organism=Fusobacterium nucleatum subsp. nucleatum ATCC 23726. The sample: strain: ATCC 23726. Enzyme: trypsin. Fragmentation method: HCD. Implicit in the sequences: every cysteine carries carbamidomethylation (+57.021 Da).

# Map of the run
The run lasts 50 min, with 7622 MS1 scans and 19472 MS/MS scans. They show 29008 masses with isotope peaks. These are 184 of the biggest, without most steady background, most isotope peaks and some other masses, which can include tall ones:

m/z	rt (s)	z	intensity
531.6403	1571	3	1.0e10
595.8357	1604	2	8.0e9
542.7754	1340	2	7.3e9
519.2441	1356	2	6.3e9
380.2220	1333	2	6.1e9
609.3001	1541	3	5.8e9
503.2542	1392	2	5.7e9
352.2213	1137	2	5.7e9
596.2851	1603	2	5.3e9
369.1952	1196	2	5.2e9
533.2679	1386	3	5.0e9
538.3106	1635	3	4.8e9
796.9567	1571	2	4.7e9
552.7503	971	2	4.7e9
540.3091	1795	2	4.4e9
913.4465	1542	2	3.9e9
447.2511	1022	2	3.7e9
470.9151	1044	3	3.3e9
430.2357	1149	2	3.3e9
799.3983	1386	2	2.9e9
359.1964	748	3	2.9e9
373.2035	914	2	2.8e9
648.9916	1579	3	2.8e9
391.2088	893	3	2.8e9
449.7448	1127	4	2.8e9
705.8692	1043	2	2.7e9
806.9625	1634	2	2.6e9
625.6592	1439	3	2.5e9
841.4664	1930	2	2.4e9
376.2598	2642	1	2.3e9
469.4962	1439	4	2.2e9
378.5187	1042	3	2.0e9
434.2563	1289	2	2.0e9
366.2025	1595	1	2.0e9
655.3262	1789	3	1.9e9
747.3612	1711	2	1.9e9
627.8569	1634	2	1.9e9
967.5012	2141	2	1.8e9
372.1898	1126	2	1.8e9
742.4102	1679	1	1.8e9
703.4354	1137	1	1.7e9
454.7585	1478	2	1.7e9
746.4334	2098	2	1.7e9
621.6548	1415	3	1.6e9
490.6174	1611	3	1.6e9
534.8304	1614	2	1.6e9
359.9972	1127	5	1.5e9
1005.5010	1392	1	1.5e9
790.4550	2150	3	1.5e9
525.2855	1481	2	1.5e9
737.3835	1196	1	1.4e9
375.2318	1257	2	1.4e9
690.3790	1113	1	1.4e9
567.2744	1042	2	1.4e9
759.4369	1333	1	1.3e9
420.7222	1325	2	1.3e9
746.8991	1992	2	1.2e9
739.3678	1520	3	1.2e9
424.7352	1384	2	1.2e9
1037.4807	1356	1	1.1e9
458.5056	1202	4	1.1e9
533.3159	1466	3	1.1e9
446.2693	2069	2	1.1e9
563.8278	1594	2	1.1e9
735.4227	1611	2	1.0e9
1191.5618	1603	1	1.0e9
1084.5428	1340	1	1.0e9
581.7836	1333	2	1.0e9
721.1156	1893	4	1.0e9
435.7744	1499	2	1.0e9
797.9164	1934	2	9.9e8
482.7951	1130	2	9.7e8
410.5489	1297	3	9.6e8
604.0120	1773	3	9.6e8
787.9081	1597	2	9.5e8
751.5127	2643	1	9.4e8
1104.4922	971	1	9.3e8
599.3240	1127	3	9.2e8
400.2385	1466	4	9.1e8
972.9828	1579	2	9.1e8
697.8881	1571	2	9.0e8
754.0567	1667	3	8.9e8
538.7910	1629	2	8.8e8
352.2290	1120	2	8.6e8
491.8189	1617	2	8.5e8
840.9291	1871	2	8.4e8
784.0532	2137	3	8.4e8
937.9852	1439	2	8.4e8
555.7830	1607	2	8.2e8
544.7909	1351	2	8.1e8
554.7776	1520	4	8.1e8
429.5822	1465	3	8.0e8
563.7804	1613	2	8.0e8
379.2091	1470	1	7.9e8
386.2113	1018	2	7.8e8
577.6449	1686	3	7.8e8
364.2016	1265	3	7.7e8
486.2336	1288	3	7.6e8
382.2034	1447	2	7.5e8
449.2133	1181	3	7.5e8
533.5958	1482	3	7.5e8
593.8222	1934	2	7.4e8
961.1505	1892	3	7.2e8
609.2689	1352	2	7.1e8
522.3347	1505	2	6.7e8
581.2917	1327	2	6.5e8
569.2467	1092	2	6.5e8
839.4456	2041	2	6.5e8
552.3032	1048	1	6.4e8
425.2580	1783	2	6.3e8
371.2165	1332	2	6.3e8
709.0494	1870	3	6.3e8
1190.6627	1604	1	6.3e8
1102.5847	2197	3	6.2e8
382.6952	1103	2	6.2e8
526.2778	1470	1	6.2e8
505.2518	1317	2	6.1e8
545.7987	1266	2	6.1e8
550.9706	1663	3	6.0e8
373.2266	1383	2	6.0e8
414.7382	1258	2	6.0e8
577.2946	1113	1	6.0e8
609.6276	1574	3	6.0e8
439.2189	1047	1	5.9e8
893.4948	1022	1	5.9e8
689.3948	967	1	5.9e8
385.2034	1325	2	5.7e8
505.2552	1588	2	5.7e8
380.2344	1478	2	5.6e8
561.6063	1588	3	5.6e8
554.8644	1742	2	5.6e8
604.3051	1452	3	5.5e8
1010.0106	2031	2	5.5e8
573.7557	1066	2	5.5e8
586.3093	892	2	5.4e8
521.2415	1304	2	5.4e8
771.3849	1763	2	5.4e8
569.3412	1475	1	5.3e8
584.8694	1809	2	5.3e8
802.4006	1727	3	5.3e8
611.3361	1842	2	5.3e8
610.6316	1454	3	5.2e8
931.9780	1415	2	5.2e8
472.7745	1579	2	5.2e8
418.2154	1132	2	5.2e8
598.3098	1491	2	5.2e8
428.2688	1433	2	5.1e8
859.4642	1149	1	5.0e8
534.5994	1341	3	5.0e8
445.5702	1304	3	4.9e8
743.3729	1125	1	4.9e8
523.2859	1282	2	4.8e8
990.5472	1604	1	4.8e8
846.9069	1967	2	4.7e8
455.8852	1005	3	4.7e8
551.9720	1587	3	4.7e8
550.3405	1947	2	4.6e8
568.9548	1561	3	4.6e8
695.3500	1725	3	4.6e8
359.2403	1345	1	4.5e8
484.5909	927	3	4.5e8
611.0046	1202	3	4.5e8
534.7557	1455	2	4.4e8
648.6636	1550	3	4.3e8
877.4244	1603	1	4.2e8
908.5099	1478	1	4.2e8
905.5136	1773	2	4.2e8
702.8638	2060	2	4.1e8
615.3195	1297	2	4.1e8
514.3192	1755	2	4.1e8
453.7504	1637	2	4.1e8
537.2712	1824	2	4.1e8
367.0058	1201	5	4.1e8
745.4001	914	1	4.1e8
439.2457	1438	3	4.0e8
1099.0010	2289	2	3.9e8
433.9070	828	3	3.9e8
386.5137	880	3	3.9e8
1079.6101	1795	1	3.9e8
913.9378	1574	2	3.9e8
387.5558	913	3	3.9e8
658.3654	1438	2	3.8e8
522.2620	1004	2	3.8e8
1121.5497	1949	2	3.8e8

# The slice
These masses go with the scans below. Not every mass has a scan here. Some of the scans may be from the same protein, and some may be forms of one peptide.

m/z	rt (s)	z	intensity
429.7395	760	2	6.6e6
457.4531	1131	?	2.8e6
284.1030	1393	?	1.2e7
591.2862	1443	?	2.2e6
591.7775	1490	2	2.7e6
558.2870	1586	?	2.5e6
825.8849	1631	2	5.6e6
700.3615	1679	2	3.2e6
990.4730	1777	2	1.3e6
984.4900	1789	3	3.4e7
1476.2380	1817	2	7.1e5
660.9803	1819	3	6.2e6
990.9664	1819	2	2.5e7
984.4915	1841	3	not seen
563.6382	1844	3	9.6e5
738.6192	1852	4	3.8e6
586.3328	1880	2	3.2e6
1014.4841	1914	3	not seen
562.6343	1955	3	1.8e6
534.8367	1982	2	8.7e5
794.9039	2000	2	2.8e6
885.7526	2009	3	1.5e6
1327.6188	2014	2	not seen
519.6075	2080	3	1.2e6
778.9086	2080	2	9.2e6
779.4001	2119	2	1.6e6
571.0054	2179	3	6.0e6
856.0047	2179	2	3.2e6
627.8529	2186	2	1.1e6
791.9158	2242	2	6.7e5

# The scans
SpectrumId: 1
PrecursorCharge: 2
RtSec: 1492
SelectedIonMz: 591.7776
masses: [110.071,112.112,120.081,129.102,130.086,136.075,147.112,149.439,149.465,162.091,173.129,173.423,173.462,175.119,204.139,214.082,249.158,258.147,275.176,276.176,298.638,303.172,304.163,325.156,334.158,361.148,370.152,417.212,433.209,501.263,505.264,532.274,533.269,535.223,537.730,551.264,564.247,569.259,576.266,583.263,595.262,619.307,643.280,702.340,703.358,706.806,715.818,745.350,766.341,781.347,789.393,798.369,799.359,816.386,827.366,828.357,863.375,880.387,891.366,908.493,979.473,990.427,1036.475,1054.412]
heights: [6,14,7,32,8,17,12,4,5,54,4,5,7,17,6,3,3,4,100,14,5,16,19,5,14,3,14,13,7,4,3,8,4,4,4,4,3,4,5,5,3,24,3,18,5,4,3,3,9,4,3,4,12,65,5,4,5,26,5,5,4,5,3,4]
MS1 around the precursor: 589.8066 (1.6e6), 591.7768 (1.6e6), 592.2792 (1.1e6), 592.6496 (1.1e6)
Labelled peaks: 112.112 (a1) | 136.075 (imm Y) | 175.119 (y1) | 275.176 (a2) | 303.172 (b2) | 304.163 (y2) | 417.212 (b3) | 433.209 (y3) | 532.274 (y4) | 564.247 (b4) | 583.263 (prec-NH3++) | 619.307 (y5) | 702.340 (y6-CH4SO) | 766.341 (y6) | 816.386 (y7-CH4SO) | 880.387 (y7) | 990.427 (b8-H2O)
Top hit: [Delta:H(2)C(2)]-LYNM[Oxidation]SVEER
Confidence: highly likely
Runners-up: none found
Protein: Glycosyltransferase, group 1 family protein (HMPREF0397_1952, D5RFG7)

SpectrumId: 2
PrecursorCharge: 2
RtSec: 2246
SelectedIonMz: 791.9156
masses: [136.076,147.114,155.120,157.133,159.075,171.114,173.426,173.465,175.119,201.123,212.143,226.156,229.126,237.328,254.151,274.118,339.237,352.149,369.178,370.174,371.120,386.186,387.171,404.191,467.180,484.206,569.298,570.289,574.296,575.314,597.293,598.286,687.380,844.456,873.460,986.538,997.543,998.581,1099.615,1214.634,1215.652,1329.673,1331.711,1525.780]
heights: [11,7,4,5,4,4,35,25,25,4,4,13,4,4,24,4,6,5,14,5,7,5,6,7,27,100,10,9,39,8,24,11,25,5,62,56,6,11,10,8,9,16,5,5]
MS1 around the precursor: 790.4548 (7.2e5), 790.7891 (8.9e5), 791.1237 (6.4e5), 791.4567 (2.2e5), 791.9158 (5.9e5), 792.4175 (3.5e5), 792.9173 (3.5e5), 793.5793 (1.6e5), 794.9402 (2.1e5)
Labelled peaks: 171.114 (internal IG) | 175.119 (y1) | 226.156 (a2) | 254.151 (b2) | 352.149 (b3-NH3) | 369.178 (b3) | 404.191 (y3) | 467.180 (b4-NH3) | 484.206 (b4) | 569.298 (a5) | 574.296 (y5) | 597.293 (b5) | 687.380 (y6) | 873.460 (y7) | 986.538 (y8) | 1099.615 (y9) | 1329.673 (y11)
Top hit: [Delta:H(2)C(2)]-INDDIIWIGINDR
Confidence: highly likely
Runners-up: none found
Protein: Metallo-beta-lactamase domain protein (fprA, D5RFV7)

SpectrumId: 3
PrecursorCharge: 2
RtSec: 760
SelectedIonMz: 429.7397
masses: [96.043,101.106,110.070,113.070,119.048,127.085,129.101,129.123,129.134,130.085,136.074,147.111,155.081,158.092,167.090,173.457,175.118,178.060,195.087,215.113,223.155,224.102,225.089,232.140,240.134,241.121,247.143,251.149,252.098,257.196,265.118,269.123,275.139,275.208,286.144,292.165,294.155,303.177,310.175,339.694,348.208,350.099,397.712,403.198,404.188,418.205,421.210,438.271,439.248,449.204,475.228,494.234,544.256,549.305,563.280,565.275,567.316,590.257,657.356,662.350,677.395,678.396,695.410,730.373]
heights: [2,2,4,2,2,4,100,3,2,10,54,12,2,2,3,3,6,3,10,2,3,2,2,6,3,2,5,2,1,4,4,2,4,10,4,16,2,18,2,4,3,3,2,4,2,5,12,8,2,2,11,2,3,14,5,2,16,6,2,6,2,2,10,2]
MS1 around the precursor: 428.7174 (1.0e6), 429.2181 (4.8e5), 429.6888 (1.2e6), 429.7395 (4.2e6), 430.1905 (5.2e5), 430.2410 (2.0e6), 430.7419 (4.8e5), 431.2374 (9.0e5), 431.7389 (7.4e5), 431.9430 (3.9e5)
Labelled peaks: 101.106 (a1) | 129.101 (y1-H2O) | 130.085 (y1-NH3) | 136.074 (imm Y) | 147.111 (y1) | 275.139 (b2-NH3) | 292.165 (b2) | 421.210 (internal FSSV) | 549.305 (y5-H2O) | 567.316 (y5) | 730.373 (y6)
Top hit: KYFSSVK
Confidence: less likely
Runners-up: none found
Protein: Biotin biosynthesis protein BioC (bioC, D5RDM3), if the peptide is right

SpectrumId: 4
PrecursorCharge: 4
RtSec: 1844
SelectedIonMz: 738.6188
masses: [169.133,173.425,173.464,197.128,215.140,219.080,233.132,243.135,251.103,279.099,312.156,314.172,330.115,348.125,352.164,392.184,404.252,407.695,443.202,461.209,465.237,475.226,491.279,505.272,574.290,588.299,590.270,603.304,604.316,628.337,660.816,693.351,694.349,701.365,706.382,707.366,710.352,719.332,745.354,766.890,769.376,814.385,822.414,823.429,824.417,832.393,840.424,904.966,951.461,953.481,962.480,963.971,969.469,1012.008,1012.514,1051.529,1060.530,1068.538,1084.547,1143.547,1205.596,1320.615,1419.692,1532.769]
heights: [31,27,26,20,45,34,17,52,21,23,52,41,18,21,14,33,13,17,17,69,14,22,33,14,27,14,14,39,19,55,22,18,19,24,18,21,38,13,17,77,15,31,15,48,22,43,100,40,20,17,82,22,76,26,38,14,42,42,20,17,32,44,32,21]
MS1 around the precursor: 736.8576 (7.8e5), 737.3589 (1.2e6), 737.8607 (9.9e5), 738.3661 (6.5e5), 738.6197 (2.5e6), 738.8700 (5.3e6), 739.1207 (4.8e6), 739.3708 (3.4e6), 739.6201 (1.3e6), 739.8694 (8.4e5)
Labelled peaks: 169.133 (internal PV-CO) | 197.128 (internal PV) | 215.140 (a2) | 219.080 (internal AM[Oxidation]) | 243.135 (b2) | 251.103 (internal DY-CO) | 279.099 (internal DY) | 312.156 (internal PVD) | 314.172 (b3) | 330.115 (internal EAM[Oxidation]-H2O) | 348.125 (internal EAM[Oxidation]) | 352.164 (internal VN[Deamidated]H) | 392.184 (internal DYI) | 404.252 (y4) | 443.202 (b4-H2O) | 461.209 (b4) | 491.279 (y5) | 574.290 (b5) | 603.304 (y11++) | 628.337 (y6) | 660.816 (y12++) | 707.366 (y19+++) | 710.352 (y13++) | 745.354 (b7) | 766.890 (y14++) | 814.385 (b8-H2O) | 822.414 (y8-H2O) | 823.429 (y15++) | 832.393 (b8) | 840.424 (y8) | 904.966 (y16++) | 951.461 (y9-H2O) | 953.481 (y17-H2O++) | 962.480 (y17++) | 969.469 (y9) | 1012.008 (y18++) | 1012.514 (y18++ 13C) | 1051.529 (y19-H2O++) | 1060.530 (y19++) | 1068.538 (y10) | 1143.547 (b11) | 1205.596 (y11) | 1320.615 (y12) | 1419.692 (b13) | 1532.769 (b14)
Top hit: IEAM[Oxidation]IGNSPVDYIIVN[Deamidated]HVEPDHSGSIK
Confidence: almost certain
Runners-up: none found
Protein: Metallo-beta-lactamase domain protein (fprA, D5RFV7)

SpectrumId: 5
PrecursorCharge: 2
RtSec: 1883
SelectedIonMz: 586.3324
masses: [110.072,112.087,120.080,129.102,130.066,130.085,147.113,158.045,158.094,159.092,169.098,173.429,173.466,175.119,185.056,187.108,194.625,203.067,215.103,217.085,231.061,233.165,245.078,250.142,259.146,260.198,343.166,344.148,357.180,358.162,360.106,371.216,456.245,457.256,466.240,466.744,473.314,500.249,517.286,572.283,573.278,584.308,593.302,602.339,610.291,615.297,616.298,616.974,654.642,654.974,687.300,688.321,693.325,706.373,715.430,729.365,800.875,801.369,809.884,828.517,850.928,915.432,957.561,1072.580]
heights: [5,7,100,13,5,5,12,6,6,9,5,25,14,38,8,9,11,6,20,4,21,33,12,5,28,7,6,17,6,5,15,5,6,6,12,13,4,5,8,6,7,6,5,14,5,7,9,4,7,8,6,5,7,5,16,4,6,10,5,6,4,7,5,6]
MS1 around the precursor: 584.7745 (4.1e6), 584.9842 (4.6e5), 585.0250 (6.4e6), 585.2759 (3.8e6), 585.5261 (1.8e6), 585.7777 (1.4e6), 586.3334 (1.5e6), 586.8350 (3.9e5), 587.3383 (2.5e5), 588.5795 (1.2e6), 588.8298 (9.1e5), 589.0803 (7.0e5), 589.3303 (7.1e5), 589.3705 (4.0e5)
Labelled peaks: 129.102 (y1-H2O) | 130.085 (y1-NH3) | 147.113 (y1) | 187.108 (a2) | 215.103 (b2) | 260.198 (y2) | 344.148 (b3) | 473.314 (y4) | 602.339 (y5) | 715.430 (y6) | 828.517 (y7) | 957.561 (y8) | 1072.580 (y9)
Top hit: VDEIIENVLK
Confidence: almost certain
Runners-up: none found
Protein: Glycosyltransferase, group 1 family protein (HMPREF0397_1952, D5RFG7)

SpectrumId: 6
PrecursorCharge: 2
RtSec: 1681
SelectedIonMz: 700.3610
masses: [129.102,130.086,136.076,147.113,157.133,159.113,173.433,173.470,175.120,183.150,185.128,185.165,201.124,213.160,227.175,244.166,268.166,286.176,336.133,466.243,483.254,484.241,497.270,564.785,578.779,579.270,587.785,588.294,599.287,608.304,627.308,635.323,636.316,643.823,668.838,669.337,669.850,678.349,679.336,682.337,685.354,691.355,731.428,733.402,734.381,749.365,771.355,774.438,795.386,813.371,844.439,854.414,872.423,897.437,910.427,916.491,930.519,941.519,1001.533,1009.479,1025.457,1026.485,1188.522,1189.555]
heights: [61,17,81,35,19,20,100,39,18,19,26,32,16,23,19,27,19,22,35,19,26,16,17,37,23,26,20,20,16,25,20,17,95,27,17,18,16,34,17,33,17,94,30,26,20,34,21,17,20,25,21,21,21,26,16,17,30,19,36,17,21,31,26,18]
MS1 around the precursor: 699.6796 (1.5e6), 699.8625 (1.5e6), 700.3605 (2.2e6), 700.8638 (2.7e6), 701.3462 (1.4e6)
Labelled peaks: no assignments
Top hit: none found

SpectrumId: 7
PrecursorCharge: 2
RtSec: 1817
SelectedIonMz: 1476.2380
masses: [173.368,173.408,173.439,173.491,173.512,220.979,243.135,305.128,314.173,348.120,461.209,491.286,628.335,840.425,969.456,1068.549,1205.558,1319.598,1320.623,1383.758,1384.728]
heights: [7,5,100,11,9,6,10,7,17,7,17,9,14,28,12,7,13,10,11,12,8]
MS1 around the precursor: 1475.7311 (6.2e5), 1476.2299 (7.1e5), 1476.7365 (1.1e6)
Labelled peaks: 243.135 (b2) | 314.173 (b3) | 461.209 (b4) | 491.286 (y5) | 840.425 (y8)
Top hit: IEAM[Oxidation]IGNSPVDYIIVNHVEPDHSGSIK selected as M+1
Confidence: highly likely
Runners-up: none found
Protein: Metallo-beta-lactamase domain protein (fprA, D5RFV7)

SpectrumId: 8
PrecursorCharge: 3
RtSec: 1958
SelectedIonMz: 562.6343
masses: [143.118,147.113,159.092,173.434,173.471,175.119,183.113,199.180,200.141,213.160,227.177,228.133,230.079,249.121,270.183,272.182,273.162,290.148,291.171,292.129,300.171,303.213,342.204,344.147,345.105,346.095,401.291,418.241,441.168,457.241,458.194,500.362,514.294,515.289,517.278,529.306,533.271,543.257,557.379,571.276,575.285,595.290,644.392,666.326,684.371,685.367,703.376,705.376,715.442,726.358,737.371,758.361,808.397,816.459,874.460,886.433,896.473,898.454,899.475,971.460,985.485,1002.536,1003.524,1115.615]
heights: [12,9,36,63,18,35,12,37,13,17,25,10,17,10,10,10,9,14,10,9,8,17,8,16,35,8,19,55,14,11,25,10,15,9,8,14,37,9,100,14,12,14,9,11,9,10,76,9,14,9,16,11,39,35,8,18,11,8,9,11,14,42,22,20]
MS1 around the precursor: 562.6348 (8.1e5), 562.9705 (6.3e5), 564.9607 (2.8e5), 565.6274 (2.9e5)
Labelled peaks: 147.113 (y1) | 159.092 (imm W) | 200.141 (a2) | 228.133 (b2) | 303.213 (y2) | 342.204 (internal DII) | 344.147 (internal DDI) | 345.105 (internal NDD) | 418.241 (y3) | 441.168 (b4-NH3) | 458.194 (b4) | 533.271 (y4) | 571.276 (b5) | 685.367 (y6-H2O) | 703.376 (y6) | 816.459 (y7) | 1002.536 (y8) | 1115.615 (y9)
Top hit: INDDIIWIGIN[Deamidated]DRK
Confidence: almost certain
Runners-up: none found
Protein: Metallo-beta-lactamase domain protein (fprA, D5RFV7)

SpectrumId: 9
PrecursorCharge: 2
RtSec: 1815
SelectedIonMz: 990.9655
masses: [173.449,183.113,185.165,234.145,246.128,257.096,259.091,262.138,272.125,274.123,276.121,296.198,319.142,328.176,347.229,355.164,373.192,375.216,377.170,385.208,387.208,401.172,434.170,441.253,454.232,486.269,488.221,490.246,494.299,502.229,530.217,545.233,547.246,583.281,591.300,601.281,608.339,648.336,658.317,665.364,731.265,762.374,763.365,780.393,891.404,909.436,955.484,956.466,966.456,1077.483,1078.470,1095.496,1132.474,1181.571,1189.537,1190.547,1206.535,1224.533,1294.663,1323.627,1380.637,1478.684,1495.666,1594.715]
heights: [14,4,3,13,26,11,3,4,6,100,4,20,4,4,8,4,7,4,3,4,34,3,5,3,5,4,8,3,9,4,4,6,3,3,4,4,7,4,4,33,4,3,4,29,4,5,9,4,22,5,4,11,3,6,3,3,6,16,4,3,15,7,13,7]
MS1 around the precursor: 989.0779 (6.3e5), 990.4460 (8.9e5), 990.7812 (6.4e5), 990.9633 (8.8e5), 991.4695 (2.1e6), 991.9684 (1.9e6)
Labelled peaks: 234.145 (y2) | 246.128 (a2) | 259.091 (internal EE) | 272.125 (internal VDG) | 274.123 (b2) | 319.142 (internal GNF) | 347.229 (y3) | 373.192 (internal CIV) | 385.208 (internal IVDG) | 387.208 (b3) | 434.170 (internal N[Deamidated]GNF) | 486.269 (b4) | 488.221 (internal CIVD) | 494.299 (y4) | 583.281 (b5-H2O) | 608.339 (y5) | 648.336 (y6-NH3) | 658.317 (b6) | 665.364 (y6) | 762.374 (y7-H2O) | 763.365 (y7-NH3) | 780.393 (y7) | 909.436 (y8) | 966.456 (y9) | 1077.483 (y10-H2O) | 1078.470 (y10-NH3) | 1095.496 (y10) | 1206.535 (y11-H2O) | 1224.533 (y11) | 1323.627 (y12) | 1380.637 (y13) | 1495.666 (y14) | 1594.715 (y15)
Top hit: ICIVDGVEEGEN[Deamidated]GNFLSK
Confidence: almost certain
Runners-up: none found
Protein: Metallo-beta-lactamase domain protein (fprA, D5RFV7)

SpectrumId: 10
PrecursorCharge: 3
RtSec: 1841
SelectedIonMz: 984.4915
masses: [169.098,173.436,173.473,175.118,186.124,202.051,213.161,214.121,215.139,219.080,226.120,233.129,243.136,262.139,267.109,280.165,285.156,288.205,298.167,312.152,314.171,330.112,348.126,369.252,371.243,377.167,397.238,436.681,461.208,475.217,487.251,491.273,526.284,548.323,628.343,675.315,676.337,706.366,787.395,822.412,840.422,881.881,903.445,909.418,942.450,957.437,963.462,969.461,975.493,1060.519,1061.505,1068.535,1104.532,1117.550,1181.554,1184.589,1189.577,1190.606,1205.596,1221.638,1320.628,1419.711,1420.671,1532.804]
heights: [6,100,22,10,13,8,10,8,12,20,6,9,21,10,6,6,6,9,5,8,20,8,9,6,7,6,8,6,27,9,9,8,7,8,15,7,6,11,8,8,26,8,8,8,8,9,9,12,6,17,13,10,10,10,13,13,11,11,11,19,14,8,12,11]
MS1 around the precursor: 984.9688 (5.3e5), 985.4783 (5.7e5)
The same neutral mass as scan 4, in a different charge state and at about the same time. The peaks in common include scan 4's y5, y6, y8, y9, y10, y11, y12 and y19++.
Labelled peaks: 215.139 (a2) | 243.136 (b2) | 285.156 (internal IGN) | 314.171 (b3) | 330.112 (internal EAM[Oxidation]-H2O) | 348.126 (internal EAM[Oxidation]) | 461.208 (b4) | 475.217 (internal PVDY) | 491.273 (y5) | 628.343 (y6) | 822.412 (y8-H2O) | 840.422 (y8) | 942.450 (b17++) | 969.461 (y9) | 1060.519 (y19++) | 1068.535 (y10) | 1189.577 (y22++) | 1205.596 (y11) | 1320.628 (y12) | 1419.711 (y13)
Top hit: IEAM[Oxidation]IGNSPVDYIIVN[Deamidated]HVEPDHSGSIK
Confidence: highly likely
Runners-up: IEAM[Oxidation]IGN[Deamidated]SPVDYIIVNHVEPDHSGSIK (less likely)
Protein: Metallo-beta-lactamase domain protein (fprA, D5RFV7)

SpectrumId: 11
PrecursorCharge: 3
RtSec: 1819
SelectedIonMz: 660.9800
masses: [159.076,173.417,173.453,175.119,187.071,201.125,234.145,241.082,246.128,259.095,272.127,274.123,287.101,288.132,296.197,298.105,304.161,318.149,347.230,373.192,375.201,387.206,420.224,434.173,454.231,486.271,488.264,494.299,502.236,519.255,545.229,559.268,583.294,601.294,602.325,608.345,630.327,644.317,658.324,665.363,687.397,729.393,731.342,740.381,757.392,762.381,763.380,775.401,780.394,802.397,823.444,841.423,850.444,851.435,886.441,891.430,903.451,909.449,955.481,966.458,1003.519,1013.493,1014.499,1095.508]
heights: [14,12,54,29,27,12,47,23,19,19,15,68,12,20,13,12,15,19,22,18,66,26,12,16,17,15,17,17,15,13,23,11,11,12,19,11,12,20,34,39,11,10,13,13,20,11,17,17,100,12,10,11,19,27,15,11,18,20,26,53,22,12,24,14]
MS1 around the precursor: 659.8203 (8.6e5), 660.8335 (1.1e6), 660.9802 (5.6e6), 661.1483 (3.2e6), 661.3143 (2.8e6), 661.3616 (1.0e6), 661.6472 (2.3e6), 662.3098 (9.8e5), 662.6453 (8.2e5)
Same neutral mass as scan 9, in a different charge state and at about the same time. Shared peaks include that scan's y3, y4, y5, y6, y7, y8, y9 and y10.
Labelled peaks: 159.076 (internal EG-CO) | 187.071 (internal EG) | 201.125 (internal LS) | 234.145 (y2) | 241.082 (internal EE-H2O) | 246.128 (a2) | 259.095 (internal EE) | 272.127 (internal VDG) | 274.123 (b2) | 287.101 (internal N[Deamidated]GN) | 347.230 (y3) | 373.192 (internal CIV) | 375.201 (internal NFL) | 387.206 (b3) | 486.271 (b4) | 494.299 (y4) | 583.294 (b5-H2O) | 601.294 (b5) | 608.345 (y5) | 630.327 (a6) | 658.324 (b6) | 665.363 (y6) | 757.392 (b7) | 762.381 (y7-H2O) | 780.394 (y7) | 886.441 (b8) | 891.430 (y8-H2O) | 909.449 (y8) | 966.458 (y9) | 1095.508 (y10)
Top hit: ICIVDGVEEGEN[Deamidated]GNFLSK
Confidence: almost certain
Runners-up: none found
Protein: Metallo-beta-lactamase domain protein (fprA, D5RFV7)

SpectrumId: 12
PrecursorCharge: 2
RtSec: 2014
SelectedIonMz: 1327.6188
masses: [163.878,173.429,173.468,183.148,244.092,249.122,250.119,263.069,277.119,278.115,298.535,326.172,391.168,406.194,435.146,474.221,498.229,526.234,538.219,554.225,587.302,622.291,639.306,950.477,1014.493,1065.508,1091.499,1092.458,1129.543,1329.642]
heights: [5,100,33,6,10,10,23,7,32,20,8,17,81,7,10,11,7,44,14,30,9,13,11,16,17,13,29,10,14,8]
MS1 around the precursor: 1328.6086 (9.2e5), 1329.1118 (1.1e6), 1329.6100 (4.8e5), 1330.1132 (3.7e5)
Labelled peaks: 249.122 (a2) | 277.119 (b2) | 326.172 (internal PLD) | 474.221 (y4-CH4SO) | 526.234 (a4) | 538.219 (y4) | 554.225 (b4) | 587.302 (y5-CH4SO) | 1014.493 (y8)
Top hit: FENYIPLDNGVTYNSYLIM[Oxidation]DEK
Confidence: about even
Runners-up: none found
Protein: Metallo-beta-lactamase domain protein (fprA, D5RFV7), if the peptide is right

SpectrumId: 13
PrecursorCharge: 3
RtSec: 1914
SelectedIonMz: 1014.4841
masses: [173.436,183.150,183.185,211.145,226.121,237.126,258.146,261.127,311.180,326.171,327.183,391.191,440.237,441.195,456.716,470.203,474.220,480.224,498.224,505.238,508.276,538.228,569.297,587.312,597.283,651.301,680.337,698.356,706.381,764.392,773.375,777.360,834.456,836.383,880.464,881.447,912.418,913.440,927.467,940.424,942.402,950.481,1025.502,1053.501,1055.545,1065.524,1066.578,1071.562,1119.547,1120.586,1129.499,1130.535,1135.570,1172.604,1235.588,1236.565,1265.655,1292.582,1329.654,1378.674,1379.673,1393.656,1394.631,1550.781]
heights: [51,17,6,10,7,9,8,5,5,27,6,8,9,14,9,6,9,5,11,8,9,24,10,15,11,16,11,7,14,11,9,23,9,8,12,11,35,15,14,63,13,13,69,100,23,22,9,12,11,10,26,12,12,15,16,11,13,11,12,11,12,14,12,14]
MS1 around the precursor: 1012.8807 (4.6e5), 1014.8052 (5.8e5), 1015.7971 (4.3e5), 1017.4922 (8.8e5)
Labelled peaks: 258.146 (y2-H2O) | 326.171 (internal PLD) | 391.191 (y3) | 474.220 (y4-CH4SO) | 538.228 (y4) | 587.312 (y5-CH4SO) | 651.301 (y5) | 764.392 (y6) | 777.360 (b6) | 927.467 (y7) | 940.424 (b7) | 1053.501 (b8) | 1065.524 (y9-CH4SO) | 1129.499 (y9) | 1130.535 (b19-H2O++) | 1292.582 (y10) | 1378.674 (b11) | 1379.673 (b11 13C) | 1393.656 (y11)
Top hit: TERFENYIPLDNGVTYN[Deamidated]SYLIM[Oxidation]DEK
Confidence: about even
Runners-up: TERFENYIPLDNGVTYNSYLIM[Oxidation]DEK selected as M+1 (about even)
Protein: Metallo-beta-lactamase domain protein (fprA, D5RFV7)

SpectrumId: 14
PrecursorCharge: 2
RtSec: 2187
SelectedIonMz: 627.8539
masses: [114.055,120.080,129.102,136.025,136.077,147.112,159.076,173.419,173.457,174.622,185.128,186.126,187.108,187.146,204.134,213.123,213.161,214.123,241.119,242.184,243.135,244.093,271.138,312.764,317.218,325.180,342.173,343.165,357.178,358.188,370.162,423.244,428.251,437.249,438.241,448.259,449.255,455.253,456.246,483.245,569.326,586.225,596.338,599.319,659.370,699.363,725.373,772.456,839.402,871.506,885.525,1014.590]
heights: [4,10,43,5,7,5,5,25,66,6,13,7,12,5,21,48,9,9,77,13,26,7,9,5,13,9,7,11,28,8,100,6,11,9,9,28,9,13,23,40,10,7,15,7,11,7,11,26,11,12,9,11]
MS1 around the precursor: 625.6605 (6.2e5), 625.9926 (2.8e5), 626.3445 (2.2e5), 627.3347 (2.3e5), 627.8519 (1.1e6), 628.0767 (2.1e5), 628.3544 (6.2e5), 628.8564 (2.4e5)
Labelled peaks: 186.126 (y2-H2O) | 187.108 (y2-NH3) | 204.134 (y2) | 213.123 (a2) | 213.161 (internal VL) | 241.119 (b2) | 243.135 (internal EI) | 244.093 (internal EN) | 317.218 (y3) | 357.178 (internal IEN) | 370.162 (b3) | 455.253 (a4) | 456.246 (internal IENV) | 483.245 (b4) | 596.338 (b5) | 659.370 (y6) | 725.373 (b6) | 772.456 (y7) | 839.402 (b7) | 885.525 (y8) | 1014.590 (y9)
Top hit: [Delta:H(2)C(2)]-VDEIIENVLKG
Confidence: highly likely
Runners-up: none found
Protein: Glycosyltransferase, group 1 family protein (HMPREF0397_1952, D5RFG7)

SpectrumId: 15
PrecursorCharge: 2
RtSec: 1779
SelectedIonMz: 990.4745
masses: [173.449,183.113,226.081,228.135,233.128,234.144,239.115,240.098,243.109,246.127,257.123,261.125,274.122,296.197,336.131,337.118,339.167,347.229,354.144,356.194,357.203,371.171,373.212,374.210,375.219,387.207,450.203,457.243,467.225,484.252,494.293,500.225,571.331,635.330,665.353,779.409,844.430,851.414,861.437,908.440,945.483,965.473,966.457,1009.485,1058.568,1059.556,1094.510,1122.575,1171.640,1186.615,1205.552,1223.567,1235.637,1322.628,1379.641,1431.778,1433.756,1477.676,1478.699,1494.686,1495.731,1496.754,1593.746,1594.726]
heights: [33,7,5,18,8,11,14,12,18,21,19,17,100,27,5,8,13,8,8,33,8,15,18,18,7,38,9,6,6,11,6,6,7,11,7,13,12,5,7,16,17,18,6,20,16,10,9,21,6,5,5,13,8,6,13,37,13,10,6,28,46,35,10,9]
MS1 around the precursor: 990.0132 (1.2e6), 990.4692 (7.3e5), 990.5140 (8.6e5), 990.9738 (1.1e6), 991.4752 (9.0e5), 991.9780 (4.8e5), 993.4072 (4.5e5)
Against scan 9, the neutral mass is about 0.98 Da lighter. Shared peaks include scan 9's b2, b3, y2, y3, y4 and y6. Shifted by that mass: scan 9's y7 to 779.409, y8 to 908.440, y9 to 965.473, y10 to 1094.510, y11 to 1223.567.
Labelled peaks: 234.144 (y2) | 246.127 (a2) | 274.122 (b2) | 347.229 (y3) | 387.207 (b3) | 494.293 (y4) | 665.353 (y6) | 779.409 (y7) | 908.440 (y8) | 965.473 (y9) | 1094.510 (y10) | 1205.552 (y11-H2O) | 1223.567 (y11) | 1322.628 (y12) | 1379.641 (y13) | 1494.686 (y14) | 1593.746 (y15)
Top hit: ICIVDGVEEGENGNFLSK
Confidence: almost certain
Runners-up: none found
Protein: Metallo-beta-lactamase domain protein (fprA, D5RFV7)
Likely also present: INQQPYILTGTDM[Oxidation]IEVK [z=2] - 228.135 (b2) | 356.194 (b3) | 484.252 (b4) | 851.414 (y7) | 1009.485 (y9) | 1122.575 (y10)

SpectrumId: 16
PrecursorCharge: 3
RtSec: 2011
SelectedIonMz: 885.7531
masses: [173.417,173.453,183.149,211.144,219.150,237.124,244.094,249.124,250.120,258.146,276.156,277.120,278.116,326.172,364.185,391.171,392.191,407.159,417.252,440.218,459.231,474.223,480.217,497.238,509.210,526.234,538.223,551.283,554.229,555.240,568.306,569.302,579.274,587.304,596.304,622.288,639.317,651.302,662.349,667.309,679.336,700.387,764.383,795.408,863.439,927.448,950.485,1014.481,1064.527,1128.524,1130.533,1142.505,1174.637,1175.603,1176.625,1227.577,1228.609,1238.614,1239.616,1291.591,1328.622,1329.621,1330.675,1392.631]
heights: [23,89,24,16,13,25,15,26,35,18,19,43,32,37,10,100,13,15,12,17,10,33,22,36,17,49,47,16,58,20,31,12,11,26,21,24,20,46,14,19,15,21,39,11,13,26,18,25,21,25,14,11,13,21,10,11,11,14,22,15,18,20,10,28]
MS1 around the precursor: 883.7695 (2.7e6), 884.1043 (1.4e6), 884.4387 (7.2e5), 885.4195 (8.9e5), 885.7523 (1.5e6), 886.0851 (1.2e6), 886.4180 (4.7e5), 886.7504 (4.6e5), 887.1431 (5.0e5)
Labelled peaks: 249.124 (a2) | 258.146 (y2-H2O) | 276.156 (y2) | 277.120 (b2) | 326.172 (internal PLD) | 364.185 (internal VTY) | 407.159 (internal ENY) | 440.218 (internal PLDN) | 474.223 (y4-CH4SO) | 497.238 (internal PLDNG) | 538.223 (y4) | 554.229 (b4) | 587.304 (y5-CH4SO) | 596.304 (internal PLDNGV) | 639.317 (a5) | 651.302 (y5) | 667.309 (b5) | 700.387 (y6-CH4SO) | 764.383 (y6) | 927.448 (y7) | 950.485 (y8-CH4SO) | 1014.481 (y8) | 1064.527 (y9-CH4SO) | 1128.524 (y9) | 1291.591 (y10) | 1392.631 (y11)
Top hit: FENYIPLDNGVTYNSYLIM[Oxidation]DEK selected as M+1
Confidence: almost certain
Runners-up: none found
Protein: Metallo-beta-lactamase domain protein (fprA, D5RFV7)

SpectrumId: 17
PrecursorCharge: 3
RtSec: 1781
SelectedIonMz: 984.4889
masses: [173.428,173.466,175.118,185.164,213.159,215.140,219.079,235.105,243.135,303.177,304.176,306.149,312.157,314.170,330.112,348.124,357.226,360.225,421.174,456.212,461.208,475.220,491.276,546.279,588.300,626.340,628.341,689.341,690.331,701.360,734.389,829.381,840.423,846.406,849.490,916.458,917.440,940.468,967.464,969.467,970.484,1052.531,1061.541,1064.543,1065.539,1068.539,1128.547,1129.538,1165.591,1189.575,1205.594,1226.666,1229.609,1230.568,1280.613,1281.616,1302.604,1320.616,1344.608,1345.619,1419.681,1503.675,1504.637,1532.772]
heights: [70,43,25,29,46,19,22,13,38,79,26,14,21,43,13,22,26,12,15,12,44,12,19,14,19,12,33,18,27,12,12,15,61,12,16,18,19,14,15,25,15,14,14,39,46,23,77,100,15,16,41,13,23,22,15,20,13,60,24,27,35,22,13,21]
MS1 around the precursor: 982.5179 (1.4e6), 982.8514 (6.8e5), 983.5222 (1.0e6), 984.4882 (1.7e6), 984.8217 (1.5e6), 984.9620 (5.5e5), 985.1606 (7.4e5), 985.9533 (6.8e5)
The same neutral mass as scan 4, at another charge. The peaks in common include that scan's b14, y5, y6, y8, y9, y10, y11 and y12.
Labelled peaks: 215.140 (a2) | 243.135 (b2) | 312.157 (internal PVD) | 314.170 (b3) | 330.112 (internal EAM[Oxidation]-H2O) | 348.124 (internal EAM[Oxidation]) | 461.208 (b4) | 475.220 (internal PVDY) | 491.276 (y5) | 588.300 (internal PVDYI) | 628.341 (y6) | 840.423 (y8) | 969.467 (y9) | 1068.539 (y10) | 1189.575 (y22++) | 1205.594 (y11) | 1302.604 (y12-H2O) | 1320.616 (y12) | 1419.681 (b13) | 1532.772 (b14)
Top hit: IEAM[Oxidation]IGNSPVDYIIVN[Deamidated]HVEPDHSGSIK
Confidence: almost certain
Runners-up: none found
Protein: Metallo-beta-lactamase domain protein (fprA, D5RFV7)

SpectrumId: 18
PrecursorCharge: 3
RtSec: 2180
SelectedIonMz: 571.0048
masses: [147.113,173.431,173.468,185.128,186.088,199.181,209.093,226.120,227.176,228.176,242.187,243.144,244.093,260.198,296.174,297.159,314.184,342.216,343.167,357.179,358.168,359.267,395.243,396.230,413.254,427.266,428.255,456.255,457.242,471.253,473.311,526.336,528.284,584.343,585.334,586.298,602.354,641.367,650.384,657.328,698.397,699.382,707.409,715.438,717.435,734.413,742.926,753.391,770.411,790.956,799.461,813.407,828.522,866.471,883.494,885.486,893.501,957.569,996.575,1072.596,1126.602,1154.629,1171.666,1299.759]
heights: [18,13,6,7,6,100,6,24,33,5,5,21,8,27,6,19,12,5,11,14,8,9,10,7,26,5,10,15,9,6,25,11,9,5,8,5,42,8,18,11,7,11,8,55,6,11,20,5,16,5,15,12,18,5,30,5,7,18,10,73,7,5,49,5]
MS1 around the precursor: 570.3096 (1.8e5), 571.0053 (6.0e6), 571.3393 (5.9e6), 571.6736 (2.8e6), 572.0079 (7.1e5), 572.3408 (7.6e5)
Relative to scan 5, this peptide measures about 539.34 Da heavier. The peaks in common include that scan's y1, y2, y4, y5, y6, y7, y8 and y9. Shifted by that mass: scan 5's b3 to 883.494 (b8 here).
Labelled peaks: 147.113 (y1) | 185.128 (internal LA) | 186.088 (internal AN) | 199.181 (a2) | 227.176 (b2) | 242.187 (y2-H2O) | 243.144 (internal NK) | 244.093 (internal EN) | 260.198 (y2) | 314.184 (internal ANK) | 342.216 (internal NKV) | 357.179 (internal IEN) | 359.267 (y3) | 413.254 (internal ANKV) | 427.266 (internal LANK) | 457.242 (internal NKVD) | 473.311 (y4) | 528.284 (y9-NH3++) | 584.343 (y5-H2O) | 585.334 (y5-NH3) | 602.354 (y5) | 650.384 (y11++) | 698.397 (y12-H2O++) | 707.409 (y12++) | 715.438 (y6) | 734.413 (y13-NH3++) | 742.926 (y13++) | 790.956 (y14-NH3++) | 799.461 (y14++) | 828.522 (y7) | 866.471 (b8-NH3) | 883.494 (b8) | 957.569 (y8) | 996.575 (b9) | 1072.596 (y9) | 1154.629 (y10-NH3) | 1171.666 (y10) | 1299.759 (y11)
Top hit: ILANKVDEIIENVLK
Confidence: almost certain
Runners-up: none found
Protein: Glycosyltransferase, group 1 family protein (HMPREF0397_1952, D5RFG7)

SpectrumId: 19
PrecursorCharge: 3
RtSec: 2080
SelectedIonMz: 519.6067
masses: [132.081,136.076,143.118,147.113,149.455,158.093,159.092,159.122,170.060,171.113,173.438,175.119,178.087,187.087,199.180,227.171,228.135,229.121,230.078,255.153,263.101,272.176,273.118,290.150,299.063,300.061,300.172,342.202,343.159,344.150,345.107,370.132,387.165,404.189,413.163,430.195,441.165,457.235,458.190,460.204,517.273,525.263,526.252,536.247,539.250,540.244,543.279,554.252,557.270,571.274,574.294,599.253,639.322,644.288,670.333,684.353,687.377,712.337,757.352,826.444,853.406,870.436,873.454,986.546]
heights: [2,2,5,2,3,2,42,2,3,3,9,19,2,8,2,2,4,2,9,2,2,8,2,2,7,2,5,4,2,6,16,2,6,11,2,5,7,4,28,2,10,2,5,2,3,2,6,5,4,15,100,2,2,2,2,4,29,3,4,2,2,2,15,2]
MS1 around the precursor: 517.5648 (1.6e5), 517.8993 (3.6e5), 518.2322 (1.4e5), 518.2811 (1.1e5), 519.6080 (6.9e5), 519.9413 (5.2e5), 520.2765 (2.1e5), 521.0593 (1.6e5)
Compared with scan 2, this peptide measures about 26.02 Da lighter. Shared peaks include scan 2's y1, y3, y5, y6, y7 and y8. Shifted by that mass: that scan's b2 to 228.135, b3 to 343.159, b4 to 458.190, b5 to 571.274.
Labelled peaks: 143.118 (internal IG-CO) | 158.093 (y1-NH3) | 159.092 (imm W) | 171.113 (internal IG) | 175.119 (y1) | 228.135 (b2) | 229.121 (internal DI) | 230.078 (internal ND) | 272.176 (internal IW-CO) | 273.118 (y2-NH3) | 290.150 (y2) | 300.172 (internal IW) | 342.202 (internal DII) | 343.159 (b3) | 345.107 (internal NDD) | 387.165 (y3-NH3) | 404.189 (y3) | 430.195 (a4) | 441.165 (b4-NH3) | 458.190 (b4) | 517.273 (y4) | 543.279 (a5) | 554.252 (b5-NH3) | 557.270 (y5-NH3) | 571.274 (b5) | 574.294 (y5) | 684.353 (b6) | 687.377 (y6) | 853.406 (b7-NH3) | 870.436 (b7) | 873.454 (y7) | 986.546 (y8)
Top hit: INDDIIWIGINDR
Confidence: almost certain
Runners-up: none found
Protein: Metallo-beta-lactamase domain protein (fprA, D5RFV7)

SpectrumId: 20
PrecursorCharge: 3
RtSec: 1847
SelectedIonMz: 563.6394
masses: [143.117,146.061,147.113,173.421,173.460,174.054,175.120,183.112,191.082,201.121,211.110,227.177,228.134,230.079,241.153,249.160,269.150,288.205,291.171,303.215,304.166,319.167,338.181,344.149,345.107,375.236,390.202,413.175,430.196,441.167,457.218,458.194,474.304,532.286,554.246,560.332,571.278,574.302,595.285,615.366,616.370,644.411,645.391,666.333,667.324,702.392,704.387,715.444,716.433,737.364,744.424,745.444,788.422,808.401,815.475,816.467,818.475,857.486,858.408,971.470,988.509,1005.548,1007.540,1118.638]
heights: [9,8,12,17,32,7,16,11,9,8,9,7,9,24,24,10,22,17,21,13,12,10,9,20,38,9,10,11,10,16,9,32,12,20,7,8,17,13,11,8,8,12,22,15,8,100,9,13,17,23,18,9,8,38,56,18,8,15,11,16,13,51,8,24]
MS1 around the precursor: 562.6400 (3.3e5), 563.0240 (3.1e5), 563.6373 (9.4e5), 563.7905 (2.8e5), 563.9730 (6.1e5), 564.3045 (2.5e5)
Compared with scan 8, the neutral mass is about 3.02 Da heavier. Shared peaks include scan 8's b2, b4, b5, y1 and y2. Moved by the same mass: scan 8's y8 to 1005.548, y9 to 1118.638.
Labelled peaks: 147.113 (y1) | 211.110 (b2-NH3) | 228.134 (b2) | 303.215 (y2) | 344.149 (internal DDI) | 345.107 (internal NDD) | 430.196 (a4) | 441.167 (b4-NH3) | 458.194 (b4) | 532.286 (y4) | 554.246 (b5-NH3) | 571.278 (b5) | 616.370 (y10++) | 666.333 (b6-H2O) | 667.324 (b6-NH3) | 702.392 (y6) | 788.422 (y13++) | 815.475 (y7) | 988.509 (y8-NH3) | 1005.548 (y8) | 1118.638 (y9)
Top hit: INDDIIW[Trp->Kynurenin]IGINDRK
Confidence: highly likely
Runners-up: none found
Protein: Metallo-beta-lactamase domain protein (fprA, D5RFV7)

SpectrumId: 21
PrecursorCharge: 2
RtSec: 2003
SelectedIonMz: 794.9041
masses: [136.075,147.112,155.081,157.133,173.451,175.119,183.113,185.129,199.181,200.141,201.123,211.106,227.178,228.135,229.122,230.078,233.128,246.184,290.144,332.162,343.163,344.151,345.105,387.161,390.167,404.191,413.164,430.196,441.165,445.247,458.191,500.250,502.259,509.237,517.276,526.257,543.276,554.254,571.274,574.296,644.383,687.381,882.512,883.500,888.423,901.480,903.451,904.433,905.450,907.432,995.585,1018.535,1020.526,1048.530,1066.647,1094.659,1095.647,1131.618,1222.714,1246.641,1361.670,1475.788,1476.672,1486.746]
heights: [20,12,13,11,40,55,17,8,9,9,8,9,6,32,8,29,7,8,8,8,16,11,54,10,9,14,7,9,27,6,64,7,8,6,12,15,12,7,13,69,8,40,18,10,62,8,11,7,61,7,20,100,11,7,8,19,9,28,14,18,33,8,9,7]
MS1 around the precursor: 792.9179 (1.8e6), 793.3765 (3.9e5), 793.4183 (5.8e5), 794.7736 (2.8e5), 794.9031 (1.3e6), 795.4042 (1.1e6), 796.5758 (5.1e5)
Relative to scan 19, the neutral mass is about 32.00 Da heavier. The peaks in common include scan 19's b4, b5, y1, y2, y3, y4, y5 and y6. Shifted by that mass: scan 19's y7 to 905.450, y8 to 1018.535.
Labelled peaks: 175.119 (y1) | 199.181 (internal II-CO) | 200.141 (a2) | 211.106 (b2-NH3) | 227.178 (internal II) | 228.135 (b2) | 230.078 (internal ND) | 290.144 (y2) | 332.162 (internal IW[Dioxidation]) | 343.163 (b3) | 345.105 (internal NDD) | 387.161 (y3-NH3) | 404.191 (y3) | 430.196 (a4) | 441.165 (b4-NH3) | 445.247 (internal IIW[Dioxidation]) | 458.191 (b4) | 500.250 (y4-NH3) | 517.276 (y4) | 543.276 (a5) | 571.274 (b5) | 574.296 (y5) | 687.381 (y6) | 888.423 (y7-NH3) | 905.450 (y7) | 1018.535 (y8) | 1131.618 (y9) | 1246.641 (y10) | 1361.670 (y11)
Top hit: INDDIIW[Dioxidation]IGINDR
Confidence: highly likely
Runners-up: none found
Protein: Metallo-beta-lactamase domain protein (fprA, D5RFV7)

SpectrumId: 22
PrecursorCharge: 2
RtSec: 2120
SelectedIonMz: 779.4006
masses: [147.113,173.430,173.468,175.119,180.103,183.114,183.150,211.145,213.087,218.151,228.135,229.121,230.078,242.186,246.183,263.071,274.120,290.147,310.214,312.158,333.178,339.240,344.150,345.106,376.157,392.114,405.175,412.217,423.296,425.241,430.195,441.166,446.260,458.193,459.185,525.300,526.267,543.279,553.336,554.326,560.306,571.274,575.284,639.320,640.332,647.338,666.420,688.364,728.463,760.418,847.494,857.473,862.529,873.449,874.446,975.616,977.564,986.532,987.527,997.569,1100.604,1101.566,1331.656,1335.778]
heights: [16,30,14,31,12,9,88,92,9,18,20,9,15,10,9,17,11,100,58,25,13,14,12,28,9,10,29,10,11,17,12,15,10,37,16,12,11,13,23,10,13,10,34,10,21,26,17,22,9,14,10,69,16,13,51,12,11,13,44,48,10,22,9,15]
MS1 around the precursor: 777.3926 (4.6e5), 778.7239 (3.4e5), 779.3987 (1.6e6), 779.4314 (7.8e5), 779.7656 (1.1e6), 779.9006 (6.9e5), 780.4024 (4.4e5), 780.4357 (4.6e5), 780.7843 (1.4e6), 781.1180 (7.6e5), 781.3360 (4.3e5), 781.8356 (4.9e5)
Relative to scan 19, this peptide measures about 0.99 Da heavier. Recurring here: that scan's b2, b4, b5, y1 and y2. Shifted by that mass: that scan's y3 to 405.175, y5 to 575.284, y6 to 688.364, y7 to 874.446, y8 to 987.527.
Labelled peaks: 175.119 (y1) | 228.135 (b2) | 290.147 (y2) | 345.106 (internal NDD) | 405.175 (y3) | 430.195 (a4) | 441.166 (b4-NH3) | 458.193 (b4) | 543.279 (a5) | 571.274 (b5) | 575.284 (y5) | 688.364 (y6) | 874.446 (y7) | 987.527 (y8) | 1100.604 (y9)
Top hit: INDDIIWIGIN[Deamidated]DR
Confidence: almost certain
Runners-up: none found
Protein: Metallo-beta-lactamase domain protein (fprA, D5RFV7)

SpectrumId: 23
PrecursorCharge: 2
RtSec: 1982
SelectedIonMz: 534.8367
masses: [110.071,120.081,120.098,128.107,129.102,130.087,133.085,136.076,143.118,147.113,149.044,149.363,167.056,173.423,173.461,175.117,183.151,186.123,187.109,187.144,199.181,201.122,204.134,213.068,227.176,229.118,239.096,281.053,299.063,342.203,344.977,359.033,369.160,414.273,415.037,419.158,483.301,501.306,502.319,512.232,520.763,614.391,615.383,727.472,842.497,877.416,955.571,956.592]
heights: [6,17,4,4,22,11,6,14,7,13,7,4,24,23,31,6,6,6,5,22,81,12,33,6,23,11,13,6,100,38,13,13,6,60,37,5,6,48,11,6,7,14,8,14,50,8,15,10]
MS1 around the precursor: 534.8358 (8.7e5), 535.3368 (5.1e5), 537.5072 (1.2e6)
Labelled peaks: 129.102 (y1-H2O) | 130.087 (y1-NH3) | 147.113 (y1) | 186.123 (y2-H2O) | 187.109 (y2-NH3) | 199.181 (a2) | 201.122 (internal IS) | 204.134 (y2) | 227.176 (b2) | 229.118 (internal LD) | 342.203 (b3) | 414.273 (y4) | 483.301 (y5-H2O) | 501.306 (y5) | 614.391 (y6) | 727.472 (y7) | 842.497 (y8) | 955.571 (y9)
Top hit: ILDLISPIGK
Confidence: almost certain
Runners-up: none found
Protein: Transcription termination factor Rho (rho, Q8RG42)

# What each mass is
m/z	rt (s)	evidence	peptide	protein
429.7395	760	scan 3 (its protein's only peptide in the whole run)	KYFSSVK (only a guess)	bioC, if the peptide is right (rests on one peptide)
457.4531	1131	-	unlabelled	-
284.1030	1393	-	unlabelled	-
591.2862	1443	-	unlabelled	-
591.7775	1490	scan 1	[Delta:H(2)C(2)]-LYNM[Oxidation]SVEER	Glycosyltransferase, group 1 family protein (D5RFG7)
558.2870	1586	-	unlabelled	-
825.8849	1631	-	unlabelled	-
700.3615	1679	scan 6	unlabelled	-
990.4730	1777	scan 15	ICIVDGVEEGENGNFLSK	fprA
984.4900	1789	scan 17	IEAM[Oxidation]IGNSPVDYIIVN[Deamidated]HVEPDHSGSIK	fprA
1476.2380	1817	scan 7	IEAM[Oxidation]IGNSPVDYIIVNHVEPDHSGSIK selected as M+1	fprA
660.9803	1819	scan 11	ICIVDGVEEGEN[Deamidated]GNFLSK	fprA
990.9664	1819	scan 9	ICIVDGVEEGEN[Deamidated]GNFLSK	fprA
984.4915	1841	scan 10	IEAM[Oxidation]IGNSPVDYIIVN[Deamidated]HVEPDHSGSIK (site uncertain)	fprA
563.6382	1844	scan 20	INDDIIW[Trp->Kynurenin]IGINDRK	fprA
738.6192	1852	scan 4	IEAM[Oxidation]IGNSPVDYIIVN[Deamidated]HVEPDHSGSIK	fprA
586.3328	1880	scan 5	VDEIIENVLK	Glycosyltransferase, group 1 family protein (D5RFG7)
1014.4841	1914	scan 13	TERFENYIPLDNGVTYN[Deamidated]SYLIM[Oxidation]DEK (uncertain)	fprA
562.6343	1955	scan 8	INDDIIWIGIN[Deamidated]DRK	fprA
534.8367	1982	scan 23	ILDLISPIGK	rho
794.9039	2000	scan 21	INDDIIW[Dioxidation]IGINDR	fprA
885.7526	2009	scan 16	FENYIPLDNGVTYNSYLIM[Oxidation]DEK selected as M+1	fprA
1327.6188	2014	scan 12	FENYIPLDNGVTYNSYLIM[Oxidation]DEK (uncertain)	fprA, if the peptide is right
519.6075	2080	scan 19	INDDIIWIGINDR	fprA
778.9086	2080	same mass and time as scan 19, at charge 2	INDDIIWIGINDR	fprA
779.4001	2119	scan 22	INDDIIWIGIN[Deamidated]DR	fprA
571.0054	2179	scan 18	ILANKVDEIIENVLK	Glycosyltransferase, group 1 family protein (D5RFG7)
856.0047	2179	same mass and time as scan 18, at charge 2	ILANKVDEIIENVLK	Glycosyltransferase, group 1 family protein (D5RFG7)
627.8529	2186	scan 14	[Delta:H(2)C(2)]-VDEIIENVLKG	Glycosyltransferase, group 1 family protein (D5RFG7)
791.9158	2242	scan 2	[Delta:H(2)C(2)]-INDDIIWIGINDR	fprA

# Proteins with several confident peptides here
- Scans 1, 5, 14 and 18: 4 peptides of Glycosyltransferase, group 1 family protein (HMPREF0397_1952, D5RFG7). These scans cover residues 361-369 and 388-403 of its 403 residues.
- Scans 2, 4, 7, 8, 9, 10, 11, 13, 15, 16, 17, 19, 20, 21 and 22: 6 peptides of Metallo-beta-lactamase domain protein (fprA, D5RFV7). These scans cover residues 7-90 of its 403 residues. Scan 12 may belong here too.